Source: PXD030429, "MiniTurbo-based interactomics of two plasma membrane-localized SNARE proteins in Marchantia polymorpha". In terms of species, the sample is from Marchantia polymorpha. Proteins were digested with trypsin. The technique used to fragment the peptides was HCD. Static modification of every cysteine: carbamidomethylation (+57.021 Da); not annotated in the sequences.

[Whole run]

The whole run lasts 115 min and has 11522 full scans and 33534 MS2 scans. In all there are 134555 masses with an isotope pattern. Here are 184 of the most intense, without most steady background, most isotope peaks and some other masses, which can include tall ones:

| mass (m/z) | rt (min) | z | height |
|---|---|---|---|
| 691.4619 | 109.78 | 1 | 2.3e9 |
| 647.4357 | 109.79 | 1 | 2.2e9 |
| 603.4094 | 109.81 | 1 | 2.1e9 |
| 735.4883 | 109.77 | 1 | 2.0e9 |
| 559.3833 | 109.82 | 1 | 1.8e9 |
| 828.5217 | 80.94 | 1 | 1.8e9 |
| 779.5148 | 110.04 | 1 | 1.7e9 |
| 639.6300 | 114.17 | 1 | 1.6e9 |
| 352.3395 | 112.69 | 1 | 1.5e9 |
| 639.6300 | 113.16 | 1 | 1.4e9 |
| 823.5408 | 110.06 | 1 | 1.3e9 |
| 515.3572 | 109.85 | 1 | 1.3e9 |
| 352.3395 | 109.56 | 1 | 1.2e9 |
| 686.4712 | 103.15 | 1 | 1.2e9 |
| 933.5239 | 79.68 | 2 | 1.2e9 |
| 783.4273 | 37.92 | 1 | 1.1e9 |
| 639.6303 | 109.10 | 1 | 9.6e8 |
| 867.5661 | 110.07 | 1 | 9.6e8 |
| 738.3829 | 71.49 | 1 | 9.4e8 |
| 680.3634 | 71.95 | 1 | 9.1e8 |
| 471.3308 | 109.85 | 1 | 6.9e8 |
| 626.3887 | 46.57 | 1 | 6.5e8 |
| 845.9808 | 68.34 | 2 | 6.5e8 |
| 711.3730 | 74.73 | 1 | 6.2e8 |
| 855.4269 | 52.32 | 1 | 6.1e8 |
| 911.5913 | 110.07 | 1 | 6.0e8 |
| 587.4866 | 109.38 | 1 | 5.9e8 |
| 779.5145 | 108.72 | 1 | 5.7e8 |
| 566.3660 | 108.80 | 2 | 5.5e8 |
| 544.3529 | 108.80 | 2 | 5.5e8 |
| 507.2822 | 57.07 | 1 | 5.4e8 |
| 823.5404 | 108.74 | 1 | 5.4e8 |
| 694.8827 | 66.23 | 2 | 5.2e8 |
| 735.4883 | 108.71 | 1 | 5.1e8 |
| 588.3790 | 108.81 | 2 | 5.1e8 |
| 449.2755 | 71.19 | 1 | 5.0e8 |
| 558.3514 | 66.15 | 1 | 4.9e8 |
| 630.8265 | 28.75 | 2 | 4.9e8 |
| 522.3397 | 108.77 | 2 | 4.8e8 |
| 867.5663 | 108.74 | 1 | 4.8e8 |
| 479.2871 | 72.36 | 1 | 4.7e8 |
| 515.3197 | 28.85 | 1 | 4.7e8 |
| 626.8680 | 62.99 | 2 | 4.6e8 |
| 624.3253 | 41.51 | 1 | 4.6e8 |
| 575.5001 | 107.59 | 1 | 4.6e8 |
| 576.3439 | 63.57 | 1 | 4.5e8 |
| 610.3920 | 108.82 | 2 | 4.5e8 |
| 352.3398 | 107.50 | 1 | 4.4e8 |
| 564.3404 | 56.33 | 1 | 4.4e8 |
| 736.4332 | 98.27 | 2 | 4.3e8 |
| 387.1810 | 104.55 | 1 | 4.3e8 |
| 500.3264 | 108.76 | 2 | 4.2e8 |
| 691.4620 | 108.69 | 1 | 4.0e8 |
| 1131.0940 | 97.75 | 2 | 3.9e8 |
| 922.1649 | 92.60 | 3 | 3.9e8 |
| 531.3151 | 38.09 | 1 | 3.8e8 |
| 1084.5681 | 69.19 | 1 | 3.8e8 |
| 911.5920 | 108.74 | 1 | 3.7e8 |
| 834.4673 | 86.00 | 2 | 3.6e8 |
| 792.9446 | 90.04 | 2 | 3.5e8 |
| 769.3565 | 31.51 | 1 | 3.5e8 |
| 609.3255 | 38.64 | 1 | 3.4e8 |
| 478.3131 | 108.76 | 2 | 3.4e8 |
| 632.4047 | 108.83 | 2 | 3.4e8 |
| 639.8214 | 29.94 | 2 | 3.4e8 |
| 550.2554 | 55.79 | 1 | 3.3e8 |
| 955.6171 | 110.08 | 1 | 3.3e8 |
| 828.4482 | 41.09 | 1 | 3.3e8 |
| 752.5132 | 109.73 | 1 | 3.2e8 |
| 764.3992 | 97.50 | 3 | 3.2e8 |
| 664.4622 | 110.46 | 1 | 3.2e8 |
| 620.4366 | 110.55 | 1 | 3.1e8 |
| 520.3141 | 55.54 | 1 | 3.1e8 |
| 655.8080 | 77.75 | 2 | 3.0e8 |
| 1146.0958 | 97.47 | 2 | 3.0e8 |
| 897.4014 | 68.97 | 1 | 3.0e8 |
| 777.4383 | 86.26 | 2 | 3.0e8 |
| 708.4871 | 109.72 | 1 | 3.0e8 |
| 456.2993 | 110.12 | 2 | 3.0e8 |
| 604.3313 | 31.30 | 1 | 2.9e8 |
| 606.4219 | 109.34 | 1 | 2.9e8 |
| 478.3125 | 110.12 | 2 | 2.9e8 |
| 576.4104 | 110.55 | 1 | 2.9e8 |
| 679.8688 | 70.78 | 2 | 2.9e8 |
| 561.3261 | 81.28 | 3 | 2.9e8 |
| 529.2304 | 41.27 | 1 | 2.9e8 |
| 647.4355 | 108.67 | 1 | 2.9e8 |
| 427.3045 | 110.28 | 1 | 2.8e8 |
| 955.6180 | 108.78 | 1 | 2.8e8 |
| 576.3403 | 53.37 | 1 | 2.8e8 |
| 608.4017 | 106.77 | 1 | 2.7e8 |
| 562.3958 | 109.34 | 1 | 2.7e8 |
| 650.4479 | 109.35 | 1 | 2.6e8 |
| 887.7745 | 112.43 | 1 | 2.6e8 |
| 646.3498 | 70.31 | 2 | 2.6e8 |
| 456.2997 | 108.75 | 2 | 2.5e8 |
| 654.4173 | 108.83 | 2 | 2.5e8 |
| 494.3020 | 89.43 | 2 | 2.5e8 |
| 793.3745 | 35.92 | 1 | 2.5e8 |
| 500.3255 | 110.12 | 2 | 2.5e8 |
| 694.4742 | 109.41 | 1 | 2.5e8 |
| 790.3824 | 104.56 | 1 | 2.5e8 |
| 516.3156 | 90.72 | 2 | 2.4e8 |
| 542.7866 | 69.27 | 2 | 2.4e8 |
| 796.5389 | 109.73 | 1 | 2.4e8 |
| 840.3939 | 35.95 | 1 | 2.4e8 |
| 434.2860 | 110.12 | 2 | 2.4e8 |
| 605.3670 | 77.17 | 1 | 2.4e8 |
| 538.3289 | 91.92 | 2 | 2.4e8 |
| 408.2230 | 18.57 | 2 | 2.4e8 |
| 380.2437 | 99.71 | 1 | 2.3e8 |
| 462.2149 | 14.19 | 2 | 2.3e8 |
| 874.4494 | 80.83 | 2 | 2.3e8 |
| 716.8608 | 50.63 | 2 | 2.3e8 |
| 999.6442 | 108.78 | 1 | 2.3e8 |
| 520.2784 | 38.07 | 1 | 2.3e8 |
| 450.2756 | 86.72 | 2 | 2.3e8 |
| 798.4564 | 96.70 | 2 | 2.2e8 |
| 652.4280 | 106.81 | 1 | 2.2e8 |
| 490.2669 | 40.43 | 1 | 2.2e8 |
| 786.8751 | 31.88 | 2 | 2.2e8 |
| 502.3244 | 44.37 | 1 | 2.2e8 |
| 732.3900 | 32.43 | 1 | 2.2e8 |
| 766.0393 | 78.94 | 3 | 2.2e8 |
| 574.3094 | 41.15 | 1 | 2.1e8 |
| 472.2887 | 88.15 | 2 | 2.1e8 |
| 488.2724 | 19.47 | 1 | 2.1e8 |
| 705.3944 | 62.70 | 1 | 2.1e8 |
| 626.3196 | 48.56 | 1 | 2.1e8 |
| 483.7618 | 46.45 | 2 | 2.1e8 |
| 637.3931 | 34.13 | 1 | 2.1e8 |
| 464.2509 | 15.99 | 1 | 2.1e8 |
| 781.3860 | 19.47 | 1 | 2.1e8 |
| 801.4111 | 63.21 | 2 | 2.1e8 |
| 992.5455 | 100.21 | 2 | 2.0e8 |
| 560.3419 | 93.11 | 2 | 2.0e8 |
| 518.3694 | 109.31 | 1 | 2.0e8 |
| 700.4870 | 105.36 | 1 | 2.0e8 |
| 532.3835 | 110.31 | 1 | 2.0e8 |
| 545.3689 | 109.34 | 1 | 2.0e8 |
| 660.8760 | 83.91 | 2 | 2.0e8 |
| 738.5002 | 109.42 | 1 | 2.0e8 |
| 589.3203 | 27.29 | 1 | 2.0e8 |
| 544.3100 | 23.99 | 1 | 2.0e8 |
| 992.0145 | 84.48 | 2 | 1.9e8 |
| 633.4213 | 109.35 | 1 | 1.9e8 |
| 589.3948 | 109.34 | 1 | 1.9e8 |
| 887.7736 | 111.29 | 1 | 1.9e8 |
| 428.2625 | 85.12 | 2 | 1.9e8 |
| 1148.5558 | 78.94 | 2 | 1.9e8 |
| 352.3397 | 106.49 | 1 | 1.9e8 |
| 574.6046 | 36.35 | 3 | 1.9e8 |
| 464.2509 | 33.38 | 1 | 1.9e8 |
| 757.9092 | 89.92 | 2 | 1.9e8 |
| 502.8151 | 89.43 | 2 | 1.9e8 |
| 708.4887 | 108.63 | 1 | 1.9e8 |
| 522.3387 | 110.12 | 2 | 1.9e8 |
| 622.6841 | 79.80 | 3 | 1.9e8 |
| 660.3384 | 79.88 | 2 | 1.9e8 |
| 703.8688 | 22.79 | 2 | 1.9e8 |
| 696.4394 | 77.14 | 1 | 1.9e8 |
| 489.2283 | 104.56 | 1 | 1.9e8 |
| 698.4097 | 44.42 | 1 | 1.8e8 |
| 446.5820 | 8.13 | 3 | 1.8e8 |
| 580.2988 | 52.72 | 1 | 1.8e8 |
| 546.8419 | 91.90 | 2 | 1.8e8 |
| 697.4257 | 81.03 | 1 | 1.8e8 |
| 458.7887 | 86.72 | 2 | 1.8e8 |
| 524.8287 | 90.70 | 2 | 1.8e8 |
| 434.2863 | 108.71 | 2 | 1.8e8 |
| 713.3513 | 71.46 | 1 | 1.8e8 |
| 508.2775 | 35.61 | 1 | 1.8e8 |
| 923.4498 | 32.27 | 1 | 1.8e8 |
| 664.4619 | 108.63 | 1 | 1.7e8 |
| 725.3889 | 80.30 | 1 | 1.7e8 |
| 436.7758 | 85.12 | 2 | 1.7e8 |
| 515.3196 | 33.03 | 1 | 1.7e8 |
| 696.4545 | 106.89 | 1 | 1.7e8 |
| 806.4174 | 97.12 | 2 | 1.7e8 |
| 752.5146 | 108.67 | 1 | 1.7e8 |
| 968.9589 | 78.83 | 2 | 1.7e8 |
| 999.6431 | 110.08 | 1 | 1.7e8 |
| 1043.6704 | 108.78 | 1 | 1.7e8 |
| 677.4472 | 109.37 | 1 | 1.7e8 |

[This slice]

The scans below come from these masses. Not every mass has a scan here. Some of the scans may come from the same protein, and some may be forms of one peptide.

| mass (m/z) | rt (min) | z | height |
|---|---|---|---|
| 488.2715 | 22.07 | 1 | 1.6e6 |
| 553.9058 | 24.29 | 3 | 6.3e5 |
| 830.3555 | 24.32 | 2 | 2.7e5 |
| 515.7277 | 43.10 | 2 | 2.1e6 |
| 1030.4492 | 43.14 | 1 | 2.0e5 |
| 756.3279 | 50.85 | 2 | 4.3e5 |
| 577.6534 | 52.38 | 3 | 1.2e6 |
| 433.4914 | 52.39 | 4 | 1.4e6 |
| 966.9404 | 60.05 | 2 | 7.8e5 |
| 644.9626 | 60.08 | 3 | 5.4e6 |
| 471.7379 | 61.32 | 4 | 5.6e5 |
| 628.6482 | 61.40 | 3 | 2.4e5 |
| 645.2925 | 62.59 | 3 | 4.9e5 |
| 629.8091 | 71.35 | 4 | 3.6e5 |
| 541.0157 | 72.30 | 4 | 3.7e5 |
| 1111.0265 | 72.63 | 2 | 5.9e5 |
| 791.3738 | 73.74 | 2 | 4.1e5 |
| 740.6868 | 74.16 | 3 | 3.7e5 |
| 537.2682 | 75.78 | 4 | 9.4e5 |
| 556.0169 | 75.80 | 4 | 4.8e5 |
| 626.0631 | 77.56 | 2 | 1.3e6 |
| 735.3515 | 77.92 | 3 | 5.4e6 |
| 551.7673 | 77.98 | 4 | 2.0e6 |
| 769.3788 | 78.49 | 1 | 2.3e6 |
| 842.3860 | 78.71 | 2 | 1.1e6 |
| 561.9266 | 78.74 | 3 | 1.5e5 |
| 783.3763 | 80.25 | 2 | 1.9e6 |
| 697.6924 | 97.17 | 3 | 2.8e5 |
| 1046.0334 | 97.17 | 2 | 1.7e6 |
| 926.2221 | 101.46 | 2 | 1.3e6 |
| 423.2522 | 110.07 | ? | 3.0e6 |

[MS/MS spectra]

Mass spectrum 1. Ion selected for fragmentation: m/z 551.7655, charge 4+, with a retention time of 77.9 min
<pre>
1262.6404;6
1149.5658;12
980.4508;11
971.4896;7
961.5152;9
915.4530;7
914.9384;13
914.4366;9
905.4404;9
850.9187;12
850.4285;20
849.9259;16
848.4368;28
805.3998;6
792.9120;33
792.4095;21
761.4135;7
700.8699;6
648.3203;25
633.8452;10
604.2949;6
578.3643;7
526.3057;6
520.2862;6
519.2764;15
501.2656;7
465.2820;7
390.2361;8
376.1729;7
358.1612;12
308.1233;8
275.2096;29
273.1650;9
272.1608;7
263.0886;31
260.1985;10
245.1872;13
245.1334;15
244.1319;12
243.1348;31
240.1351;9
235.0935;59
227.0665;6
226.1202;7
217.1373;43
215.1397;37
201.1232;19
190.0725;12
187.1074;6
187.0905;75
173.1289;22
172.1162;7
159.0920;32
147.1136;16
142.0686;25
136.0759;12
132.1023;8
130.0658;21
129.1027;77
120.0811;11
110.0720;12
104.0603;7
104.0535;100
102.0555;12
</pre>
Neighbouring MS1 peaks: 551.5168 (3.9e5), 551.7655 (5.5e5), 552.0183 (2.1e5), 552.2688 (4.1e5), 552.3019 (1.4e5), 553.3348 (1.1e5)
Identified fragments: {"147.1136": "y1 +K", "275.2096": "y2 +K", "390.2361": "y3 +D", "519.2764": "y4 +E", "648.3203": "y5 +E", "761.4135": "y6 +L", "848.4368": "y7 +S", "961.5152": "y8 +I", "1149.5658": "y10 +GM", "792.4095": "y14(2+)", "849.9259": "y15(2+) +D", "914.4366": "y16(2+) +E", "263.0886": "b2 +MM", "376.1729": "b3 +L", "129.1027": "y1-H2O", "187.1074": "y3-NH3(2+)", "501.2656": "y4-H2O", "905.4404": "y16-H2O(2+)", "358.1612": "b3-H2O", "235.0935": "a2", "102.0555": "E immonium", "104.0535": "M immonium", "110.0720": "H immonium", "792.9120": "y14(2+) 13C", "850.4285": "y15(2+) 13C", "914.9384": "y16(2+) 13C"}
Putative peptide: MMLEDPSHLGMISLEEDKK with an M+1 precursor, probability 99%

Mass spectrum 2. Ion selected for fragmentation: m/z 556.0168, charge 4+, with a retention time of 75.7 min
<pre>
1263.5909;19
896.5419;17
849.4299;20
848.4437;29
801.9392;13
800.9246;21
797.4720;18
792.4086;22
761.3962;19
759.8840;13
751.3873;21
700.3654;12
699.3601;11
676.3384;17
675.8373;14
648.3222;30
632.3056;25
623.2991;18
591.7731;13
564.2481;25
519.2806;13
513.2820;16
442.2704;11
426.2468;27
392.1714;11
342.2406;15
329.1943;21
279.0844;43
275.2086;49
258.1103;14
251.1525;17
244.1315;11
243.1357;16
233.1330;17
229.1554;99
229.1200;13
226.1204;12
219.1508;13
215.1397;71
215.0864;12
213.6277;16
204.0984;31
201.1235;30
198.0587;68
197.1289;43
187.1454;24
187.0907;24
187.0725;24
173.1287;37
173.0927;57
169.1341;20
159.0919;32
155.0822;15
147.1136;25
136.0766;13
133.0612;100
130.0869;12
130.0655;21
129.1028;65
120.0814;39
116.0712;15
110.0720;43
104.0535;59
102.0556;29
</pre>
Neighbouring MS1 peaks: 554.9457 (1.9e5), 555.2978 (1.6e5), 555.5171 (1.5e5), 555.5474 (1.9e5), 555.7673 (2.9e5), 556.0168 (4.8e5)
Identified fragments: {"147.1136": "y1 +K", "275.2086": "y2 +K", "519.2806": "y4 +ED", "648.3222": "y5 +E", "761.3962": "y6 +L", "848.4437": "y7 +S", "700.3654": "y12(2+)", "792.4086": "y14(2+) +PS", "279.0844": "b2 +MM(+15.99)", "392.1714": "b3 +L", "564.2481": "b10(2+)", "129.1028": "y1-H2O", "130.0869": "y1-NH3", "215.0864": "b2-CH4SO", "623.2991": "internal PSHLGM", "102.0556": "E immonium", "104.0535": "M immonium", "110.0720": "H immonium"}
Putative peptide: MM(+15.99)LEDPSHLGMISLEEDKK with an M+2 precursor, probability 55%; M(+15.99)MLEDPSHLGMISLEEDKK with an M+2 precursor, probability 45%
The site of the modification is ambiguous.

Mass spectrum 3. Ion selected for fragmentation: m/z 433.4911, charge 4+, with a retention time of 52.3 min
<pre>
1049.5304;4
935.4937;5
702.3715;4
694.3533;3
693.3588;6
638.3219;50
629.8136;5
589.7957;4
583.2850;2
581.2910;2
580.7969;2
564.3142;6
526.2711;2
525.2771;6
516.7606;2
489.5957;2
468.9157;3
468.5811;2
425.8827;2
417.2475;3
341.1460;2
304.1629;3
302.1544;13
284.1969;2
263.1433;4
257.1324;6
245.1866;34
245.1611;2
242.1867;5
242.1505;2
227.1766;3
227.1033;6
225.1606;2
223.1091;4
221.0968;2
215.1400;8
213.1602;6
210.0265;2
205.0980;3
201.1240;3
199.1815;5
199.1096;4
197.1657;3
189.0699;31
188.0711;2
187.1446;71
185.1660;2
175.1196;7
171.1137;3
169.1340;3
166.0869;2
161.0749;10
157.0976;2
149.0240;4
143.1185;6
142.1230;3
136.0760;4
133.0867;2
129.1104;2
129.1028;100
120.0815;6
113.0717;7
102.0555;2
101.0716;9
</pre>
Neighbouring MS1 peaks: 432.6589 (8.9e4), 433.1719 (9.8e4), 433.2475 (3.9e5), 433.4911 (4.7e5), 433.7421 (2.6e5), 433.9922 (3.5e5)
Identified fragments: {"175.1196": "y1 +R", "304.1629": "y2 +E", "417.2475": "y3 +L", "564.3142": "y4 +F", "693.3588": "y5 +E", "935.4937": "y8 +GGK", "1049.5304": "y9 +N", "525.2771": "y9(2+)", "589.7957": "y10(2+) +E", "638.3219": "y11(2+) +P", "425.8827": "y11(3+)", "702.3715": "y12(2+) +K", "468.5811": "y12(3+)", "215.1400": "b2 +TL", "516.7606": "y9-NH3(2+)", "580.7969": "y10-H2O(2+)", "629.8136": "y11-NH3(2+)", "187.1446": "a2", "341.1460": "internal PEN", "583.2850": "internal PENGGK", "102.0555": "E immonium", "120.0815": "F immonium", "468.9157": "y12(3+) 13C"}
Putative peptide: TLLKPENGGKEFLER, probability 99%

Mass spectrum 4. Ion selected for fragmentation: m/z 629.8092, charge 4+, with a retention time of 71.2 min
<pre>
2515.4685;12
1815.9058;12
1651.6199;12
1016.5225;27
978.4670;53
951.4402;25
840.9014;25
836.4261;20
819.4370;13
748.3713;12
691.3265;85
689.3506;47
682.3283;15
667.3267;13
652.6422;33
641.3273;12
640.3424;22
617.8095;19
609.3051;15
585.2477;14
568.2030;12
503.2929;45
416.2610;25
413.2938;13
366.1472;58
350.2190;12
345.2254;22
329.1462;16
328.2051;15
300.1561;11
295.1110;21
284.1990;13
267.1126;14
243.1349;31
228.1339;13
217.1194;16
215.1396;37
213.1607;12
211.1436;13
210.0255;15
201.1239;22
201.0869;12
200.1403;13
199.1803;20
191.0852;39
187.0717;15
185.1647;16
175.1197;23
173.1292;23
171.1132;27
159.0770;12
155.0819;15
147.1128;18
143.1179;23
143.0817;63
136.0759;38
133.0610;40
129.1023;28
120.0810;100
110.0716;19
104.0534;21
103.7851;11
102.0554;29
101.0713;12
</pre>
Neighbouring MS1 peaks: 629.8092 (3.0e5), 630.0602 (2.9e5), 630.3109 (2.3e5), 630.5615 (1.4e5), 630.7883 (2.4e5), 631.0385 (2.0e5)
Identified fragments: {"175.1197": "y1 +R", "345.2254": "y3 +IG", "416.2610": "y4 +A", "503.2929": "y5 +S", "689.3506": "y7 +GE", "836.4261": "y8 +F", "951.4402": "y9 +D", "213.1607": "b2 +VL", "350.2190": "b3 +H", "617.8095": "b11(2+)", "691.3265": "b12(2+) +M(+15.99)", "840.9014": "b15(2+) +IAD", "609.3051": "b11-NH3(2+)", "682.3283": "b12-H2O(2+)", "185.1647": "a2", "300.1561": "internal IAD", "102.0554": "E immonium", "104.0534": "M immonium", "110.0716": "H immonium", "120.0810": "F immonium"}
Putative peptide: VLHDPVRNSDTM(+15.99)IADFGESAIGR, probability 99%

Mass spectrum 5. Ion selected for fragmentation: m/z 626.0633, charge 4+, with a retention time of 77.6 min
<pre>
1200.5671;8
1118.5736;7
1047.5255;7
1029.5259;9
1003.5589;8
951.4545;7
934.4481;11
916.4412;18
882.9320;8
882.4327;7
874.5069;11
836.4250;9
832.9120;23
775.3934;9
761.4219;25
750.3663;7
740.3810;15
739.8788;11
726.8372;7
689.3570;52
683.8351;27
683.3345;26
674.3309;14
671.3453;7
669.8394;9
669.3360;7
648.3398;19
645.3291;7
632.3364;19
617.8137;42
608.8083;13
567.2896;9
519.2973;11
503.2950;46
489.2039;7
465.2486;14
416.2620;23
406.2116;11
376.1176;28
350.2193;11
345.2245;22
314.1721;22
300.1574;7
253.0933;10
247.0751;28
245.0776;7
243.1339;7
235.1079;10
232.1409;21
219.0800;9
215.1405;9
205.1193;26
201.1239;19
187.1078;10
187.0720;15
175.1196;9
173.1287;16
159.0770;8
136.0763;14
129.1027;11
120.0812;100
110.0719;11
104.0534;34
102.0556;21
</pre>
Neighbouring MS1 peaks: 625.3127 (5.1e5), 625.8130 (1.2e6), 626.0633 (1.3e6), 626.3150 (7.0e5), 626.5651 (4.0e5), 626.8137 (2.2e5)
Identified fragments: {"175.1196": "y1 +R", "232.1409": "y2 +G", "345.2245": "y3 +I", "416.2620": "y4 +A", "503.2950": "y5 +S", "632.3364": "y6 +E", "689.3570": "y7 +G", "836.4250": "y8 +F", "951.4545": "y9 +D", "350.2193": "b3 +VLH", "465.2486": "b4 +D", "567.2896": "b10(2+)", "617.8137": "b11(2+) +T", "683.3345": "b12(2+) +M", "739.8788": "b13(2+) +I", "775.3934": "b14(2+) +A", "832.9120": "b15(2+) +D", "671.3453": "y7-H2O", "608.8083": "b11-H2O(2+)", "674.3309": "b12-H2O(2+)", "159.0770": "internal SA", "187.0720": "internal AD", "253.0933": "internal HD", "300.1574": "internal IAD", "669.3360": "internal PVRNSD", "102.0556": "E immonium", "104.0534": "M immonium", "110.0719": "H immonium", "120.0812": "F immonium", "683.8351": "b12(2+) 13C", "740.3810": "b13(2+) 13C"}
Putative peptide: VLHDPVRNSDTMIADFGESAIGR with an M+1 precursor, probability 99%

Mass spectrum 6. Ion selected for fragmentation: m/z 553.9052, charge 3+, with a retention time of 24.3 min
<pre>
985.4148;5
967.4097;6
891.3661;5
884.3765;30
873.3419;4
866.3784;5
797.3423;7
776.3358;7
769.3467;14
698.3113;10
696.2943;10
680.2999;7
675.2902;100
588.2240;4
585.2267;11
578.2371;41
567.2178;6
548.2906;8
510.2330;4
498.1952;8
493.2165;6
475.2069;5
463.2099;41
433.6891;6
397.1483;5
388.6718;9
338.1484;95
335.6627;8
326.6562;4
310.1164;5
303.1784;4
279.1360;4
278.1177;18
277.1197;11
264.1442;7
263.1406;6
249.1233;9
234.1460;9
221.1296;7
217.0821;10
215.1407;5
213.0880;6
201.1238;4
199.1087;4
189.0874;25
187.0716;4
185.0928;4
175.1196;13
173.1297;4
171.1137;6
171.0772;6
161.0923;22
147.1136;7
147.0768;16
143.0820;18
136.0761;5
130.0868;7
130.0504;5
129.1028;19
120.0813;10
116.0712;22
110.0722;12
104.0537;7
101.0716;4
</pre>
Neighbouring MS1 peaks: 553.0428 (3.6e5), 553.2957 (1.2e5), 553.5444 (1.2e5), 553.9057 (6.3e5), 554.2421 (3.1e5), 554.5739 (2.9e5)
Identified fragments: {"175.1196": "y1 +R", "303.1784": "y2 +Q", "463.2099": "y3 +C", "578.2371": "y4 +D", "675.2902": "y5 +P", "338.1484": "y5(2+)", "776.3358": "y6 +T", "388.6718": "y6(2+)", "891.3661": "y7 +D", "189.0874": "b2 +ST", "498.1952": "b5 +GDH", "585.2267": "b6 +S", "698.3113": "b7 +L", "769.3467": "b8 +A", "884.3765": "b9 +D", "493.2165": "b10(2+) +T", "171.0772": "b2-H2O", "567.2178": "b6-H2O", "680.2999": "b7-H2O", "433.6891": "b9-H2O(2+)", "967.4097": "b10-H2O", "161.0923": "a2", "171.1137": "internal TP-CO", "173.1297": "internal SL-CO", "185.0928": "internal PD-CO", "187.0716": "internal AD", "199.1087": "internal TP", "201.1238": "internal SL", "213.0880": "internal PD", "217.0821": "internal DT", "310.1164": "internal GDH", "397.1483": "internal GDHS", "101.0716": "Q immonium", "110.0722": "H immonium"}
Putative peptide: STGDHSLADTPDCQR, probability 99%

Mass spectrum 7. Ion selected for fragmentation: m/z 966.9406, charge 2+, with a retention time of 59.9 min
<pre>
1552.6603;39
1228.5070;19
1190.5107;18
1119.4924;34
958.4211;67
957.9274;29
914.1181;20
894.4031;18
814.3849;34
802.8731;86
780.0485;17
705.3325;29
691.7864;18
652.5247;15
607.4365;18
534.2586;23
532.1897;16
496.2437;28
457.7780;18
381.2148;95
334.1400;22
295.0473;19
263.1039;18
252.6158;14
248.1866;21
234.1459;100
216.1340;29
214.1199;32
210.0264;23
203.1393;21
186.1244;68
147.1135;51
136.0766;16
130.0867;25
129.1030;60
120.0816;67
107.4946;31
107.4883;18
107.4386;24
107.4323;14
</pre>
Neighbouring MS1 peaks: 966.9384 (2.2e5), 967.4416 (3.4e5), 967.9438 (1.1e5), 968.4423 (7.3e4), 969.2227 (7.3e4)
Identified fragments: {"147.1135": "y1 +K", "234.1459": "y2 +S", "381.2148": "y3 +F", "496.2437": "y4 +D", "814.3849": "y7 +NGF", "802.8731": "y14(2+)", "214.1199": "b2 +NV", "705.3325": "b6", "1552.6603": "b14", "129.1030": "y1-H2O", "130.0867": "y1-NH3", "216.1340": "y2-H2O", "186.1244": "a2", "957.9274": "precursor-H2O(2+)", "958.4211": "precursor-NH3(2+)", "263.1039": "internal FD", "120.0816": "F immonium", "136.0766": "Y immonium"}
Putative peptide: NVDGYRPTTDNGFDFSK, probability 99%

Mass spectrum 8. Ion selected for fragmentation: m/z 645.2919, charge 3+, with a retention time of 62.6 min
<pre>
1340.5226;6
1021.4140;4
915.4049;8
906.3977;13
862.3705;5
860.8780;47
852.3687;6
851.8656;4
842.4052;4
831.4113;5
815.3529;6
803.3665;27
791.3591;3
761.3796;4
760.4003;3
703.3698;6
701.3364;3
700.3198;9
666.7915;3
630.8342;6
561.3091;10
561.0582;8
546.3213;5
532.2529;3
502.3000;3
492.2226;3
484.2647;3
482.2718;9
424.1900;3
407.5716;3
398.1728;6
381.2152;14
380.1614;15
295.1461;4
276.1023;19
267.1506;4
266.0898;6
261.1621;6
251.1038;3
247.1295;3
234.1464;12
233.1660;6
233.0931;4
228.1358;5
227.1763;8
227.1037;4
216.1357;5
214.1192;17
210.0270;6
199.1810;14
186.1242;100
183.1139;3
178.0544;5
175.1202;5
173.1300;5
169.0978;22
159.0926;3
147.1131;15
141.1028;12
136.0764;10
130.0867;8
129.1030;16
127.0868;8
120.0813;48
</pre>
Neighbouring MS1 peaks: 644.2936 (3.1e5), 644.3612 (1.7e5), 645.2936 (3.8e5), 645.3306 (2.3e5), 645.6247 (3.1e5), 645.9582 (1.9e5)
Against scan 7, this peptide measures about 0.99 Da heavier. The peaks in common include that scan's b2, y1, y2 and y3. Moved by the same mass, divided by the ion's charge: that scan's y7 to 815.3529, y14(2+) to 803.3665.
Identified fragments: {"147.1131": "y1 +K", "234.1464": "y2 +S", "381.2152": "y3 +F", "815.3529": "y7", "803.3665": "y14(2+)", "860.8780": "y15(2+) +D", "214.1192": "b2 +NV", "129.1030": "y1-H2O", "130.0867": "y1-NH3", "216.1357": "y2-H2O", "851.8656": "y15-H2O(2+)", "852.3687": "y15-NH3(2+)", "186.1242": "a2", "492.2226": "internal DGYR", "120.0813": "F immonium", "136.0764": "Y immonium"}
Putative peptide: NVDGYRPTTDN(+0.98)GFDFSK, probability 90%

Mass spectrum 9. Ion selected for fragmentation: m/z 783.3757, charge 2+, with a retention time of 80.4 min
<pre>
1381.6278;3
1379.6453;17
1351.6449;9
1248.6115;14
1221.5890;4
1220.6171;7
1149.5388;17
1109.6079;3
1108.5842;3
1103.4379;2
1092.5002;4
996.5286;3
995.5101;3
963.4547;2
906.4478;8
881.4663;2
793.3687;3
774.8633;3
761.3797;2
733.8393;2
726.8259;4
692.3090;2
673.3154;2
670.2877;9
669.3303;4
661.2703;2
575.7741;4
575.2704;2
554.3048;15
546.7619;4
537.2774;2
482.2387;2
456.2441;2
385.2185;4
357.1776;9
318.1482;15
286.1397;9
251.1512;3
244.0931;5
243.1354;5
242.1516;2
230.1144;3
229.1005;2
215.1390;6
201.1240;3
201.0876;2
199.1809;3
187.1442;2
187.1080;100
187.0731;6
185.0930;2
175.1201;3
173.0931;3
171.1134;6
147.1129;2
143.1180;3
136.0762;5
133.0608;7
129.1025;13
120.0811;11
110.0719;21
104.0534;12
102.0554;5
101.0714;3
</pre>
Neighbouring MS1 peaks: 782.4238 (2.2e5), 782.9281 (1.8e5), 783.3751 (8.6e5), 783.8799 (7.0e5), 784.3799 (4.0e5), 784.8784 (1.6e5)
Identified fragments: {"187.1080": "y2 +PA", "318.1482": "y3 +M", "385.2185": "b3 +RID", "692.3090": "b5 +CF", "793.3687": "b6 +T", "906.4478": "b7 +L", "963.4547": "b8 +G", "482.2387": "b8(2+)", "1092.5002": "b9 +E", "546.7619": "b9(2+)", "1149.5388": "b10 +G", "575.2704": "b10(2+)", "1248.6115": "b11 +V", "1379.6453": "b12 +M", "1351.6449": "a12", "774.8633": "precursor-NH3(2+)", "143.1180": "internal LG-CO", "171.1134": "internal LG", "187.0731": "internal GE", "187.1442": "internal TL-CO", "215.1390": "internal TL", "229.1005": "internal MP", "244.0931": "internal GEG", "286.1397": "internal EGV", "357.1776": "internal LGEG", "102.0554": "E immonium", "104.0534": "M immonium", "120.0811": "F immonium"}
Putative peptide: RIDCFTLGEGVMPA, probability 99%

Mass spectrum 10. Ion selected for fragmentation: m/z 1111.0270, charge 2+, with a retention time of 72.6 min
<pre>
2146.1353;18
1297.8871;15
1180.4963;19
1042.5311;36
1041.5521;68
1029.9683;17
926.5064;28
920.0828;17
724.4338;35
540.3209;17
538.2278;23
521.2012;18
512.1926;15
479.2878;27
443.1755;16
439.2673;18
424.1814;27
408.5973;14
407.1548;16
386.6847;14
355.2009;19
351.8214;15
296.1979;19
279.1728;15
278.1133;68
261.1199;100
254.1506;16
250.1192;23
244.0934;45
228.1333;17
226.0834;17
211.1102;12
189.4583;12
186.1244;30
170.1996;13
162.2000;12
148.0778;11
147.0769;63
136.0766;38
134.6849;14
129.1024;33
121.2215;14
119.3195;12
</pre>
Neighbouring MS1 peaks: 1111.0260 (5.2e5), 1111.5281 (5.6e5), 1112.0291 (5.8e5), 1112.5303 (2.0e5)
Identified fragments: {"147.0769": "y1 +Q", "261.1199": "y2 +N", "424.1814": "y3 +Y", "538.2278": "y4 +N", "1180.4963": "y10", "186.1244": "b2 +GK", "439.2673": "b5 +PVG", "540.3209": "b6 +T", "724.4338": "b8 +IA", "926.5064": "b10 +AM", "1041.5521": "b11 +D", "244.0934": "y2-NH3", "407.1548": "y3-NH3", "521.2012": "y4-NH3", "228.1333": "internal LN", "250.1192": "internal NY-CO", "254.1506": "internal PVG", "278.1133": "internal NY", "355.2009": "internal PVGT", "443.1755": "internal DPTE", "136.0766": "Y immonium"}
Putative peptide: GKPVGTIAAMDPTEDSLNYNQ, probability 99%

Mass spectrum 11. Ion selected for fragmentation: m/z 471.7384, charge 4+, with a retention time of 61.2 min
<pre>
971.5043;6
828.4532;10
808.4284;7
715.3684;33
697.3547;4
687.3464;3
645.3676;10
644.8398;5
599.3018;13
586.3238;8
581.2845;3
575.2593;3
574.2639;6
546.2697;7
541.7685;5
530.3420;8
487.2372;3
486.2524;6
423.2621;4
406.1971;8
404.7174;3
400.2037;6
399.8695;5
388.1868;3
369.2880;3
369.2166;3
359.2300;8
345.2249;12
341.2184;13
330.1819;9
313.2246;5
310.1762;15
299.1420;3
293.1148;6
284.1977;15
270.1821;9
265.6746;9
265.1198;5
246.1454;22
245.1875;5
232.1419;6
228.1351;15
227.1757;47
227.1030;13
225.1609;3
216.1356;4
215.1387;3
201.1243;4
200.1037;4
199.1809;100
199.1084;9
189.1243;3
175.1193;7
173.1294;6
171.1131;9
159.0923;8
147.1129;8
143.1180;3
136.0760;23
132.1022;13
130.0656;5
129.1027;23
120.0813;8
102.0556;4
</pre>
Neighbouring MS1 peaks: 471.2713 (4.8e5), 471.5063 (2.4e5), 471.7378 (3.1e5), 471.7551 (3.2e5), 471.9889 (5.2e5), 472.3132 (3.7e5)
Identified fragments: {"175.1193": "y1 +R", "232.1419": "y2 +G", "345.2249": "y3 +L", "530.3420": "y5 +GK", "265.6746": "y5(2+)", "645.3676": "y6 +D", "808.4284": "y7 +Y", "404.7174": "y7(2+)", "971.5043": "y8 +Y", "486.2524": "y8(2+)", "599.3018": "y10(2+) +PE", "399.8695": "y10(3+)", "201.1243": "b2 +LS", "687.3464": "b6", "541.7685": "y9-H2O(2+)", "173.1294": "a2", "388.1868": "internal SKDG", "102.0556": "E immonium", "136.0760": "Y immonium", "159.0923": "W immonium", "400.2037": "y10(3+) 13C"}
Putative peptide: LSKDGWPEYYDGKLGR, probability 99%

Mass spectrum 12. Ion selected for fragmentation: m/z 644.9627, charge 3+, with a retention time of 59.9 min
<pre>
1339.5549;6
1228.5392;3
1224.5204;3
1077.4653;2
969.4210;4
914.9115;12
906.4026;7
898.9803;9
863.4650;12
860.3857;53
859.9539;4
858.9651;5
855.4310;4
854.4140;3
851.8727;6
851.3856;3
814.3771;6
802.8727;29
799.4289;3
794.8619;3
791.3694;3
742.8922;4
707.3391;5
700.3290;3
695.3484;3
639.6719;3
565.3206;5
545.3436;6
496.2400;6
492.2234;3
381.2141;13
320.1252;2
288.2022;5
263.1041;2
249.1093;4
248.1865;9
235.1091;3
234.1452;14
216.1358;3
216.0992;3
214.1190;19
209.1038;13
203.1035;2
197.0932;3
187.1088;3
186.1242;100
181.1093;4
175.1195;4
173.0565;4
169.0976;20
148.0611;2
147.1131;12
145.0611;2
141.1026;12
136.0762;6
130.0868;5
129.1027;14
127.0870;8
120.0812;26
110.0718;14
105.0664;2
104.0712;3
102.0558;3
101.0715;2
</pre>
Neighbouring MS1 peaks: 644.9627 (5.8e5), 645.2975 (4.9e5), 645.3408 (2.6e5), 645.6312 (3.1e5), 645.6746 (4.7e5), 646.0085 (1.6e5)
Same neutral mass as scan 7, in a different charge state and at about the same time. The peaks in common include scan 7's b2, y1, y2, y3, y4, y7 and y14(2+).
Identified fragments: {"147.1131": "y1 +K", "234.1452": "y2 +S", "381.2141": "y3 +F", "496.2400": "y4 +D", "700.3290": "y6 +GF", "814.3771": "y7 +N", "1228.5392": "y11", "802.8727": "y14(2+) +GYR", "860.3857": "y15(2+) +D", "214.1190": "b2 +NV", "129.1027": "y1-H2O", "130.0868": "y1-NH3", "216.1358": "y2-H2O", "851.3856": "y15-H2O(2+)", "851.8727": "y15-NH3(2+)", "197.0932": "b2-NH3", "186.1242": "a2", "145.0611": "internal DG-CO", "173.0565": "internal DG", "203.1035": "internal TT", "235.1091": "internal FS", "263.1041": "internal FD", "320.1252": "internal GFD", "492.2234": "internal DGYR", "120.0812": "F immonium", "136.0762": "Y immonium"}
Putative peptide: NVDGYRPTTDNGFDFSK, probability 99%

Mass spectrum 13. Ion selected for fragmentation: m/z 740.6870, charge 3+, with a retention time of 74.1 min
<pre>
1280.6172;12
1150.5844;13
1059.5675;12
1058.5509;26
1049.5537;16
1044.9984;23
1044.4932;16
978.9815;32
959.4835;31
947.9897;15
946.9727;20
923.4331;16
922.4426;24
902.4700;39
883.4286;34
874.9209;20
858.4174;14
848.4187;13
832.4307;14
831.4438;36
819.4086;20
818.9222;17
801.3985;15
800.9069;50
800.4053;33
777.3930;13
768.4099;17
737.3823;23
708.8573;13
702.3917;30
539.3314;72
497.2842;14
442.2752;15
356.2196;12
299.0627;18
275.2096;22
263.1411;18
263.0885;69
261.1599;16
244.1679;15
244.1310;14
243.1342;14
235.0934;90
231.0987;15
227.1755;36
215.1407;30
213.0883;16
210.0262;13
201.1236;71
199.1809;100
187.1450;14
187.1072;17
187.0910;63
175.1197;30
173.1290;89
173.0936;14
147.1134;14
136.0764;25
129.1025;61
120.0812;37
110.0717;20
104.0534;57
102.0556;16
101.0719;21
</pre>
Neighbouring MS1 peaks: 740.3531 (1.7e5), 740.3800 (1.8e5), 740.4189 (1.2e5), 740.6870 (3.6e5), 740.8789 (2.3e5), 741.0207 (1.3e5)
Identified fragments: {"147.1134": "y1 +K", "275.2096": "y2 +K", "800.4053": "y14(2+)", "922.4426": "y16(2+) +ED", "978.9815": "y17(2+) +L", "1044.4932": "y18(2+) +M", "263.0885": "b2 +MM", "129.1025": "y1-H2O", "187.1072": "y3-NH3(2+)", "768.4099": "y14-CH4SO(2+)", "235.0934": "a2", "102.0556": "E immonium", "104.0534": "M immonium", "110.0717": "H immonium", "800.9069": "y14(2+) 13C", "1044.9984": "y18(2+) 13C"}
Putative peptide: MMLEDPSHLGM(+15.99)ISLEEDKK with an M+1 precursor, probability 80%; other, probability 20%

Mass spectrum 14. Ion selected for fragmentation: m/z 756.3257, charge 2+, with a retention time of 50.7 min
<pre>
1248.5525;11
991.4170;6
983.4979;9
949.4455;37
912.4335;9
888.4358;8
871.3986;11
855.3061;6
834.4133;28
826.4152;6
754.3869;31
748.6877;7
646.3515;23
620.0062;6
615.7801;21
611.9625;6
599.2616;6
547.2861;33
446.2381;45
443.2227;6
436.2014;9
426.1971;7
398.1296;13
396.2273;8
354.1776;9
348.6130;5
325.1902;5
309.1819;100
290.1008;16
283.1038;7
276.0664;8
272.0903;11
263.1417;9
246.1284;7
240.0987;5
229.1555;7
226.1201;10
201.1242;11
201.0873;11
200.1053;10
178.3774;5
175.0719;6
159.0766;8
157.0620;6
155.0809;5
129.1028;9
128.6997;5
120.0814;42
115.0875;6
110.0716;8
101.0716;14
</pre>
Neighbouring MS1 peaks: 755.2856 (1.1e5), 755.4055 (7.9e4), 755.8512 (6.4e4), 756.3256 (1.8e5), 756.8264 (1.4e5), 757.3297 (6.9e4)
Identified fragments: {"446.2381": "y4", "547.2861": "y5 +T", "646.3515": "y6 +V", "834.4133": "y8 +GM", "949.4455": "y9 +D", "175.0719": "b2 +SS", "290.1008": "b3 +D", "157.0620": "b2-H2O", "272.0903": "b3-H2O"}
Putative peptide: SSDCLDGMVTPSSR, probability 99%

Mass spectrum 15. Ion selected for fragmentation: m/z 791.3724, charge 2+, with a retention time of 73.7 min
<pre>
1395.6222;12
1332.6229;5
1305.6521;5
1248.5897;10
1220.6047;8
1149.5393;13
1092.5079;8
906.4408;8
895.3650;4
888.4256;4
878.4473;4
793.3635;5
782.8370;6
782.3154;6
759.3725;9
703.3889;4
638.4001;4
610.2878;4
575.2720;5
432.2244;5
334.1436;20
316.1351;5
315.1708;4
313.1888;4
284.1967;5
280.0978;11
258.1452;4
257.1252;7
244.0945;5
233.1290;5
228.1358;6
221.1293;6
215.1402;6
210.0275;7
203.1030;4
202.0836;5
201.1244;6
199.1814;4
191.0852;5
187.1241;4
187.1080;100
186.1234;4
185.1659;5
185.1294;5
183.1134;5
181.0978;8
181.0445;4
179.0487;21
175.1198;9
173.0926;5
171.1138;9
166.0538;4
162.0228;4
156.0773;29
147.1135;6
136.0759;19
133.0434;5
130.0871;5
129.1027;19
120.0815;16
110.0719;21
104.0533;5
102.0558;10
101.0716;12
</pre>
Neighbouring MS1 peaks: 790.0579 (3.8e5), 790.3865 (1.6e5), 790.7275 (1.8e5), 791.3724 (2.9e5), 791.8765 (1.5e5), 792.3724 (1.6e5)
Compared with scan 9, this peptide measures about 15.99 Da heavier. Shared peaks include scan 9's b6, b7, b9, b10, b10(2+), b11 and y2. Shifted by that mass: that scan's b12 to 1395.6222, y3 to 334.1436.
Identified fragments: {"187.1080": "y2 +PA", "334.1436": "y3 +M(+15.99)", "793.3635": "b6", "906.4408": "b7 +L", "1092.5079": "b9 +GE", "1149.5393": "b10 +G", "575.2720": "b10(2+)", "1248.5897": "b11 +V", "1395.6222": "b12 +M(+15.99)", "888.4256": "b7-H2O", "878.4473": "a7", "1220.6047": "a11", "759.3725": "precursor-CH4SO(2+)", "102.0558": "E immonium", "104.0533": "M immonium", "120.0815": "F immonium", "133.0434": "C(cam) immonium"}
Putative peptide: RIDCFTLGEGVM(+15.99)PA, probability 70%; other, probability 30%

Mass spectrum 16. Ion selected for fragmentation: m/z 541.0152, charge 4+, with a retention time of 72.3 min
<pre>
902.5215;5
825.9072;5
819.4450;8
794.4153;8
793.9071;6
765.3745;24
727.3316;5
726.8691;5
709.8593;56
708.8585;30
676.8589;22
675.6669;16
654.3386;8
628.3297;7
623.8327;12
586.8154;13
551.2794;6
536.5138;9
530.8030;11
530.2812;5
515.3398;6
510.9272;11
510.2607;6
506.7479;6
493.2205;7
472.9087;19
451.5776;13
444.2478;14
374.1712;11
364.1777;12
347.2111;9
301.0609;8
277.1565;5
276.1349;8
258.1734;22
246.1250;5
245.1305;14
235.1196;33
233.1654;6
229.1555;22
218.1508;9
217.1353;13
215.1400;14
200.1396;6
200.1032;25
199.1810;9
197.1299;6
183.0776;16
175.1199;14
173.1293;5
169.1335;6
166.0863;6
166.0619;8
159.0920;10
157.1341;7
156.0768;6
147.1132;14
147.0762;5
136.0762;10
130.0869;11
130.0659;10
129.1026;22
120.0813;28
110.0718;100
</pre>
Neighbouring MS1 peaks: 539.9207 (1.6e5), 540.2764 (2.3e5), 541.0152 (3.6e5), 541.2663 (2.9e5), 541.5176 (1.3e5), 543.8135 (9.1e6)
Identified fragments: {"175.1199": "y1 +R", "515.3398": "y4 +ALR", "258.1734": "y4(2+)", "444.2478": "y7(2+) +AWD", "586.8154": "y10(2+) +IGD", "708.8585": "y12(2+) +PM(+15.99)", "472.9087": "y12(3+)", "825.9072": "y14(2+) +PH", "235.1196": "b2 +HP", "676.8589": "y12-CH4SO(2+)", "364.1777": "b3-H2O", "493.2205": "b4-H2O", "727.3316": "b6-H2O", "536.5138": "precursor-H2O(4+)", "374.1712": "internal PFE", "110.0718": "H immonium", "120.0813": "F immonium", "159.0920": "W immonium"}
Putative peptide: HPFEPHPM(+15.99)IGDAWDALRR, probability 90%

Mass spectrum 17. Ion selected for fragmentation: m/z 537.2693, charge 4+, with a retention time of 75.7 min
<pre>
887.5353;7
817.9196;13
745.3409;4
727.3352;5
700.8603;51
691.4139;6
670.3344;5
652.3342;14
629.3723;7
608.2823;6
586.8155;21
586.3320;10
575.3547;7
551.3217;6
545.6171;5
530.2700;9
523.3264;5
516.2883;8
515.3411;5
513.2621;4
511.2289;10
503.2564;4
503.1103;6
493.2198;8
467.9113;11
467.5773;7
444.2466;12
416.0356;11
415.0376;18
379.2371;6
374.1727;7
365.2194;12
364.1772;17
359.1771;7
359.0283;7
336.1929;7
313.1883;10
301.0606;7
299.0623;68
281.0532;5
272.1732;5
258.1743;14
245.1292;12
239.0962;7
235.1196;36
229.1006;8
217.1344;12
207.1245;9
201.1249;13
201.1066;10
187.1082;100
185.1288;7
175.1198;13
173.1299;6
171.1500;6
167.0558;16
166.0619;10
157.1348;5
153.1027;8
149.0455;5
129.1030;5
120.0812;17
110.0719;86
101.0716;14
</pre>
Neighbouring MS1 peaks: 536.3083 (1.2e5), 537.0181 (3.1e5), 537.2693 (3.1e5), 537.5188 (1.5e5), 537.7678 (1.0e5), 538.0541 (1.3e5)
Identified fragments: {"175.1198": "y1 +R", "515.3411": "y4 +ALR", "258.1743": "y4(2+)", "444.2466": "y7(2+) +AWD", "530.2700": "y9(2+) +GD", "586.8155": "y10(2+) +I", "652.3342": "y11(2+) +M", "700.8603": "y12(2+) +P", "467.5773": "y12(3+)", "513.2621": "y13(3+) +H", "817.9196": "y14(2+) +P", "545.6171": "y14(3+)", "235.1196": "b2 +HP", "511.2289": "b4 +FE", "608.2823": "b5 +P", "745.3409": "b6 +H", "364.1772": "b3-H2O", "493.2198": "b4-H2O", "727.3352": "b6-H2O", "207.1245": "a2", "157.1348": "internal AL-CO", "185.1288": "internal AL", "201.1066": "internal PM-CO", "217.1344": "internal PF-CO", "229.1006": "internal PM", "245.1292": "internal PF", "374.1727": "internal PFE", "110.0719": "H immonium", "120.0812": "F immonium", "467.9113": "y12(3+) 13C"}
Putative peptide: HPFEPHPMIGDAWDALRR with an M+1 precursor, probability 99%

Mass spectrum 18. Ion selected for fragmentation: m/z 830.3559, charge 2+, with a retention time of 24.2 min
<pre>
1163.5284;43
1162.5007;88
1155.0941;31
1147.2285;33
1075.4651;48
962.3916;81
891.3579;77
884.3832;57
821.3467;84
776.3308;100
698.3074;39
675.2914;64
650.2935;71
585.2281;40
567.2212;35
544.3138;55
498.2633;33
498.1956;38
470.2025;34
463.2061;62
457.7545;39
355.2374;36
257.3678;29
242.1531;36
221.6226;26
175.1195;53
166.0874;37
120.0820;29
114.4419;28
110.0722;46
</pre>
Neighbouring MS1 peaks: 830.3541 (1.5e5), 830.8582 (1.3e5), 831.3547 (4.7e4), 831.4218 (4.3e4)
The same neutral mass as scan 6, in a different charge state and at about the same time. Recurring here: that scan's b6, b7, b9, y1, y3, y5, y6 and y7.
Identified fragments: {"175.1195": "y1 +R", "463.2061": "y3 +CQ", "675.2914": "y5 +PD", "776.3308": "y6 +T", "891.3579": "y7 +D", "962.3916": "y8 +A", "1075.4651": "y9 +L", "1162.5007": "y10 +S", "650.2935": "y11(2+) +H", "498.1956": "b5", "585.2281": "b6 +S", "698.3074": "b7 +L", "884.3832": "b9 +AD", "567.2212": "b6-H2O", "821.3467": "precursor-H2O(2+)", "110.0722": "H immonium"}
Putative peptide: STGDHSLADTPDCQR, probability 99%

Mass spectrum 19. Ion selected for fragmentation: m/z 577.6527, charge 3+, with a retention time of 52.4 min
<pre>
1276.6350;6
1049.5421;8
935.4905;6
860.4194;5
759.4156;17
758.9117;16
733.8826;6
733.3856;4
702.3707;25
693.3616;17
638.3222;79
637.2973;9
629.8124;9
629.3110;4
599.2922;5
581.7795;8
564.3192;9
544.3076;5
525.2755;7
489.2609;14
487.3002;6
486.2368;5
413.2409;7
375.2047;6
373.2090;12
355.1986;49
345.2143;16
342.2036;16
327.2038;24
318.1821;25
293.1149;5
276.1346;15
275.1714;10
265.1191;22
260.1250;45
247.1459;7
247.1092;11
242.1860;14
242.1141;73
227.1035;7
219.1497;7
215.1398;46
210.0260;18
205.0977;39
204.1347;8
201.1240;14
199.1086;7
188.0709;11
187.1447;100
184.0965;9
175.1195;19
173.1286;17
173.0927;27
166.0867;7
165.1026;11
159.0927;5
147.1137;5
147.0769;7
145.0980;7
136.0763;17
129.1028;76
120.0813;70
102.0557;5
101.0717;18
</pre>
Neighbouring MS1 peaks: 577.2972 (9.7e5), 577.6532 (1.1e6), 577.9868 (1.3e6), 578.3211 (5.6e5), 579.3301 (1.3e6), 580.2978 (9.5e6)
Same neutral mass as scan 3, at another charge and at about the same time. The peaks in common include scan 3's y1, y4, y5, y8, y9, y9(2+), y11(2+) and y12(2+).
Identified fragments: {"175.1195": "y1 +R", "564.3192": "y4 +FLE", "693.3616": "y5 +E", "935.4905": "y8 +GGK", "1049.5421": "y9 +N", "525.2755": "y9(2+)", "638.3222": "y11(2+) +PE", "702.3707": "y12(2+) +K", "758.9117": "y13(2+) +L", "215.1398": "b2 +TL", "629.3110": "y11-H2O(2+)", "629.8124": "y11-NH3(2+)", "187.1447": "a2", "355.1986": "internal KPE", "102.0557": "E immonium", "120.0813": "F immonium", "759.4156": "y13(2+) 13C"}
Putative peptide: TLLKPENGGKEFLER, probability 99%

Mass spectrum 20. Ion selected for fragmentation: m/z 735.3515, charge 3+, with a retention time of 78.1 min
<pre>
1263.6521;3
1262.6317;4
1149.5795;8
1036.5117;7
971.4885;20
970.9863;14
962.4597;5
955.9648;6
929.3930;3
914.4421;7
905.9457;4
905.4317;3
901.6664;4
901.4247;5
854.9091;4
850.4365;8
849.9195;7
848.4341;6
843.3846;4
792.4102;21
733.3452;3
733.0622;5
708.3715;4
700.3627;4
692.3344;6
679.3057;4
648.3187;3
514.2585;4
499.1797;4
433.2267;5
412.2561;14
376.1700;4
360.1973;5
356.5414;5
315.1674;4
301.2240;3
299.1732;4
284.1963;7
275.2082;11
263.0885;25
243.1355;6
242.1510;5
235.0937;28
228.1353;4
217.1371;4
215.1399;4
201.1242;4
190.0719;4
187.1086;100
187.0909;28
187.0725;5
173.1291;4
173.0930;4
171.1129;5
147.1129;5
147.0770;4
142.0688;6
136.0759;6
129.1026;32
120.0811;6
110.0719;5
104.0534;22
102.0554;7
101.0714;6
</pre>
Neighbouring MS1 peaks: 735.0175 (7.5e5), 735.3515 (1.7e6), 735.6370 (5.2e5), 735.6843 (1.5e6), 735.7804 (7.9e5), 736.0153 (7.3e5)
Identified fragments: {"147.1129": "y1 +K", "275.2082": "y2 +K", "648.3187": "y5 +EED", "848.4341": "y7 +SL", "1149.5795": "y10 +GMI", "700.3627": "y12(2+) +HL", "792.4102": "y14(2+) +PS", "849.9195": "y15(2+) +D", "914.4421": "y16(2+) +E", "970.9863": "y17(2+) +L", "1036.5117": "y18(2+) +M", "263.0885": "b2 +MM", "376.1700": "b3 +L", "129.1026": "y1-H2O", "187.1086": "y3-NH3(2+)", "905.4317": "y16-H2O(2+)", "962.4597": "y17-NH3(2+)", "235.0937": "a2", "171.1129": "internal LG", "173.1291": "internal IS-CO", "201.1242": "internal IS", "215.1399": "internal LE-CO", "243.1355": "internal LE", "102.0554": "E immonium", "104.0534": "M immonium", "110.0719": "H immonium", "971.4885": "y17(2+) 13C"}
Putative peptide: MMLEDPSHLGMISLEEDKK with an M+1 precursor, probability 99%

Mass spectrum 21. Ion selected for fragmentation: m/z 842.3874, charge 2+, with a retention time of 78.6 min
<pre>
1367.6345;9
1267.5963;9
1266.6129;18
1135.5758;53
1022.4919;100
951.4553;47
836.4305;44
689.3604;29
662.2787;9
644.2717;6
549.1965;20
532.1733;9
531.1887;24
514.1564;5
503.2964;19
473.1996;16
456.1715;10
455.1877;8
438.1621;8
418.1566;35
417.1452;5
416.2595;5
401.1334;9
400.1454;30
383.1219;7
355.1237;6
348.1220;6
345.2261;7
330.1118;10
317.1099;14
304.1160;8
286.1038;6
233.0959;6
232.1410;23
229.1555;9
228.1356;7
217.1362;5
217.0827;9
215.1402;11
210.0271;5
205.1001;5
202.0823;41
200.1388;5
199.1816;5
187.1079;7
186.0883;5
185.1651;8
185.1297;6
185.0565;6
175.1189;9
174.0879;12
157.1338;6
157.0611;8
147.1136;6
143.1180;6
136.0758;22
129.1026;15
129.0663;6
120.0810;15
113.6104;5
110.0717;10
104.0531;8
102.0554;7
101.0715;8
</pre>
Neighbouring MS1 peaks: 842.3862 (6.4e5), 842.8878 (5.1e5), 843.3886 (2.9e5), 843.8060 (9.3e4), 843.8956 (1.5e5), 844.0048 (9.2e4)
Compared with scan 4, this peptide measures about 832.45 Da lighter. Shared peaks include that scan's y1, y3, y4, y5, y7, y8 and y9.
Identified fragments: {"175.1189": "y1 +R", "232.1410": "y2 +G", "345.2261": "y3 +I", "416.2595": "y4 +A", "503.2964": "y5 +S", "689.3604": "y7 +GE", "836.4305": "y8 +F", "951.4553": "y9 +D", "1022.4919": "y10 +A", "1135.5758": "y11 +I", "1266.6129": "y12 +M", "202.0823": "b2 +NS", "317.1099": "b3 +D", "418.1566": "b4 +T", "549.1965": "b5 +M", "662.2787": "b6 +I", "185.0565": "b2-NH3", "400.1454": "b4-H2O", "401.1334": "b4-NH3", "531.1887": "b5-H2O", "532.1733": "b5-NH3", "644.2717": "b6-H2O", "174.0879": "a2", "157.1338": "internal IA-CO", "185.1297": "internal IA", "205.1001": "internal TM-CO", "217.0827": "internal DT", "233.0959": "internal TM", "286.1038": "internal SDT-H2O", "304.1160": "internal SDT", "330.1118": "internal DTM-H2O", "348.1220": "internal DTM", "102.0554": "E immonium", "104.0531": "M immonium", "120.0810": "F immonium"}
Putative peptide: NSDTMIADFGESAIGR, probability 99%

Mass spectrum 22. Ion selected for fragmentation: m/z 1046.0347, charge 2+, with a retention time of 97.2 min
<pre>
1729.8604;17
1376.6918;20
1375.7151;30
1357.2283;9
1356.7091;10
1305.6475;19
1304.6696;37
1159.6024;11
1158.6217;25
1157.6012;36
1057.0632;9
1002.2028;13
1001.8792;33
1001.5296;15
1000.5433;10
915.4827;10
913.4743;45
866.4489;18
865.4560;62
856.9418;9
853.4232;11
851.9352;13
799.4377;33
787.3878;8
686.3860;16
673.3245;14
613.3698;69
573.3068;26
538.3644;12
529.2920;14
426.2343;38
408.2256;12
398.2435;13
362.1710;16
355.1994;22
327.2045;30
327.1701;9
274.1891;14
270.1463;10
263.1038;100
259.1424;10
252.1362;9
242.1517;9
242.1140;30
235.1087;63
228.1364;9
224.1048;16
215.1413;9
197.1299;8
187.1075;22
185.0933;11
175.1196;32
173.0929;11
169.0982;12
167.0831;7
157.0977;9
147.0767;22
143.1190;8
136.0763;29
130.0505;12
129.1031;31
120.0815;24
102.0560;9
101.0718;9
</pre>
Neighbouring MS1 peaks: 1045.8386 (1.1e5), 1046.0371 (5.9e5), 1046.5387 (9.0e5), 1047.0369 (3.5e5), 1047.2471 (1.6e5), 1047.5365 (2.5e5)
Identified fragments: {"175.1196": "y1 +R", "274.1891": "y2 +V", "613.3698": "y5 +PEI", "799.4377": "y7 +GE", "913.4743": "y8 +N", "1157.6012": "y10 +LM", "1304.6696": "y11 +F", "1375.7151": "y12 +A", "865.4560": "y16(2+)", "263.1038": "b2 +DF", "362.1710": "b3 +V", "856.9418": "y16-NH3(2+)", "235.1087": "a2", "157.0977": "internal PS-CO", "167.0831": "internal PS-H2O", "185.0933": "internal PS", "197.1299": "internal VP", "224.1048": "internal PSG-H2O", "242.1140": "internal PSG", "242.1517": "internal GLA", "355.1994": "internal PSGL", "426.2343": "internal PSGLA", "573.3068": "internal PSGLAF", "102.0560": "E immonium", "120.0815": "F immonium"}
Putative peptide: DFVPSGLAFLMNGEPEIVR, probability 99%

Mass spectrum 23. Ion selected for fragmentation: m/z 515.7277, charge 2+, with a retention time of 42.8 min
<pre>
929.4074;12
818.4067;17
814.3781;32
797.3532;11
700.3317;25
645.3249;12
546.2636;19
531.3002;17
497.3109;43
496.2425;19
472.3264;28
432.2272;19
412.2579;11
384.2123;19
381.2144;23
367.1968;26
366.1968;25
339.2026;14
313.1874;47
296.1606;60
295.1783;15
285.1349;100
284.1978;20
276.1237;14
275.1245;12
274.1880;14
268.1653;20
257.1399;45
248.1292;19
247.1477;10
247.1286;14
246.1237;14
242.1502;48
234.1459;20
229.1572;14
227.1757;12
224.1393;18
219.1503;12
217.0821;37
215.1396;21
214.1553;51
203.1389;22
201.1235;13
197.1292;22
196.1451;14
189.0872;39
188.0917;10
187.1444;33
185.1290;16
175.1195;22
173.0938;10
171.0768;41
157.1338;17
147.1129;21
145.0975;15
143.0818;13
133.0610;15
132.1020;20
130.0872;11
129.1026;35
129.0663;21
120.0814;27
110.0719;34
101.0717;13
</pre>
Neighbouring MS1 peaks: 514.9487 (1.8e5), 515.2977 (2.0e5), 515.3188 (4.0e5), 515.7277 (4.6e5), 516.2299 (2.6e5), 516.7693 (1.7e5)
Relative to scan 12, the neutral mass is about 902.43 Da lighter. The peaks in common include scan 12's y1, y2, y3, y4, y6 and y7.
Identified fragments: {"147.1129": "y1 +K", "234.1459": "y2 +S", "381.2144": "y3 +F", "496.2425": "y4 +D", "700.3317": "y6 +GF", "814.3781": "y7 +N", "929.4074": "y8 +D", "217.0821": "b2 +TD", "129.1026": "y1-H2O", "130.0872": "y1-NH3", "797.3532": "y7-NH3", "189.0872": "a2", "120.0814": "F immonium"}
Putative peptide: TDNGFDFSK, probability 99%

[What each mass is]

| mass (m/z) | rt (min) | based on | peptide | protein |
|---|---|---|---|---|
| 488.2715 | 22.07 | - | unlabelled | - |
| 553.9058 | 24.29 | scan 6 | STGDHSLADTPDCQR | Alkaline/neutral invertase (A0A176WNW2) |
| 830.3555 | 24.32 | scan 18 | STGDHSLADTPDCQR | Alkaline/neutral invertase (A0A176WNW2) |
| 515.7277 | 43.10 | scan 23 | TDNGFDFSK | Alkaline/neutral invertase (A0A176WNW2) |
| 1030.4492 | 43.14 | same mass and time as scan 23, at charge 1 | TDNGFDFSK | Alkaline/neutral invertase (A0A176WNW2) |
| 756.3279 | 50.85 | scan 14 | SSDCLDGMVTPSSR | Alkaline/neutral invertase (A0A176WNW2) |
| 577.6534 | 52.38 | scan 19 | TLLKPENGGKEFLER | Alkaline/neutral invertase (A0A176WNW2) |
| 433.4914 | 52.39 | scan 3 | TLLKPENGGKEFLER | Alkaline/neutral invertase (A0A176WNW2) |
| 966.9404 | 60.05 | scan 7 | NVDGYRPTTDNGFDFSK | Alkaline/neutral invertase (A0A176WNW2) |
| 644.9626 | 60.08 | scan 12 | NVDGYRPTTDNGFDFSK | Alkaline/neutral invertase (A0A176WNW2) |
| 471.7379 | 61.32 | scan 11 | LSKDGWPEYYDGKLGR | Alkaline/neutral invertase (A0A176WNW2) |
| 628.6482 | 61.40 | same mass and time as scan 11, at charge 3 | LSKDGWPEYYDGKLGR | Alkaline/neutral invertase (A0A176WNW2) |
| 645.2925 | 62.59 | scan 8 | NVDGYRPTTDN(+0.98)GFDFSK | Alkaline/neutral invertase (A0A176WNW2) |
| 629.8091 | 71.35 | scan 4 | VLHDPVRNSDTM(+15.99)IADFGESAIGR | Alkaline/neutral invertase (A0A176WNW2) |
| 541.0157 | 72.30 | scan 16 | HPFEPHPM(+15.99)IGDAWDALRR | Alkaline/neutral invertase (A0A176WNW2) |
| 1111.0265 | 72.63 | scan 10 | GKPVGTIAAMDPTEDSLNYNQ | Alkaline/neutral invertase (A0A176WNW2) |
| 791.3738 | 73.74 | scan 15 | RIDCFTLGEGVM(+15.99)PA (uncertain) | Alkaline/neutral invertase (A0A176WNW2), if the peptide is right |
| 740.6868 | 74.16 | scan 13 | MMLEDPSHLGM(+15.99)ISLEEDKK with an M+1 precursor (uncertain) | Alkaline/neutral invertase (A0A176WNW2), if the peptide is right |
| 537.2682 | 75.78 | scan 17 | HPFEPHPMIGDAWDALRR with an M+1 precursor | Alkaline/neutral invertase (A0A176WNW2) |
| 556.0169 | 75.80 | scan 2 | MM(+15.99)LEDPSHLGMISLEEDKK with an M+2 precursor (site uncertain) | Alkaline/neutral invertase (A0A176WNW2) |
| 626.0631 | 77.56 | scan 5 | VLHDPVRNSDTMIADFGESAIGR with an M+1 precursor | Alkaline/neutral invertase (A0A176WNW2) |
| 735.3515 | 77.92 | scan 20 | MMLEDPSHLGMISLEEDKK with an M+1 precursor | Alkaline/neutral invertase (A0A176WNW2) |
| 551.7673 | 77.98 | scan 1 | MMLEDPSHLGMISLEEDKK with an M+1 precursor | Alkaline/neutral invertase (A0A176WNW2) |
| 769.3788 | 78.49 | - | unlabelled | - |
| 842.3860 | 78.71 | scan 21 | NSDTMIADFGESAIGR | Alkaline/neutral invertase (A0A176WNW2) |
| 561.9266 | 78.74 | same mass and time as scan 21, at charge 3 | NSDTMIADFGESAIGR | Alkaline/neutral invertase (A0A176WNW2) |
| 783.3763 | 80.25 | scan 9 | RIDCFTLGEGVMPA | Alkaline/neutral invertase (A0A176WNW2) |
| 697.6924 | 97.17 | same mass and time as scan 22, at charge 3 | DFVPSGLAFLMNGEPEIVR | Alkaline/neutral invertase (A0A176WNW2) |
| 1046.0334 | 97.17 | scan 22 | DFVPSGLAFLMNGEPEIVR | Alkaline/neutral invertase (A0A176WNW2) |
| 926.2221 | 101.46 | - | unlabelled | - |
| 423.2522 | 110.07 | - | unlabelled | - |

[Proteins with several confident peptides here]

- Scans 1, 2, 3, 4, 5, 6, 7, 8, 9, 10, 11, 12, 14, 16, 17, 18, 19, 20, 21, 22 and 23: 13 peptides of Alkaline/neutral invertase (AXG93_2528s2080, A0A176WNW2). These scans cover residues 23-39, 80-93, 112-129, 136-156, 161-179, 194-207, 211-233, 253-267, 322-336, 516-531 and 553-571 of its 587 residues. Scans 13 and 15 may belong here too.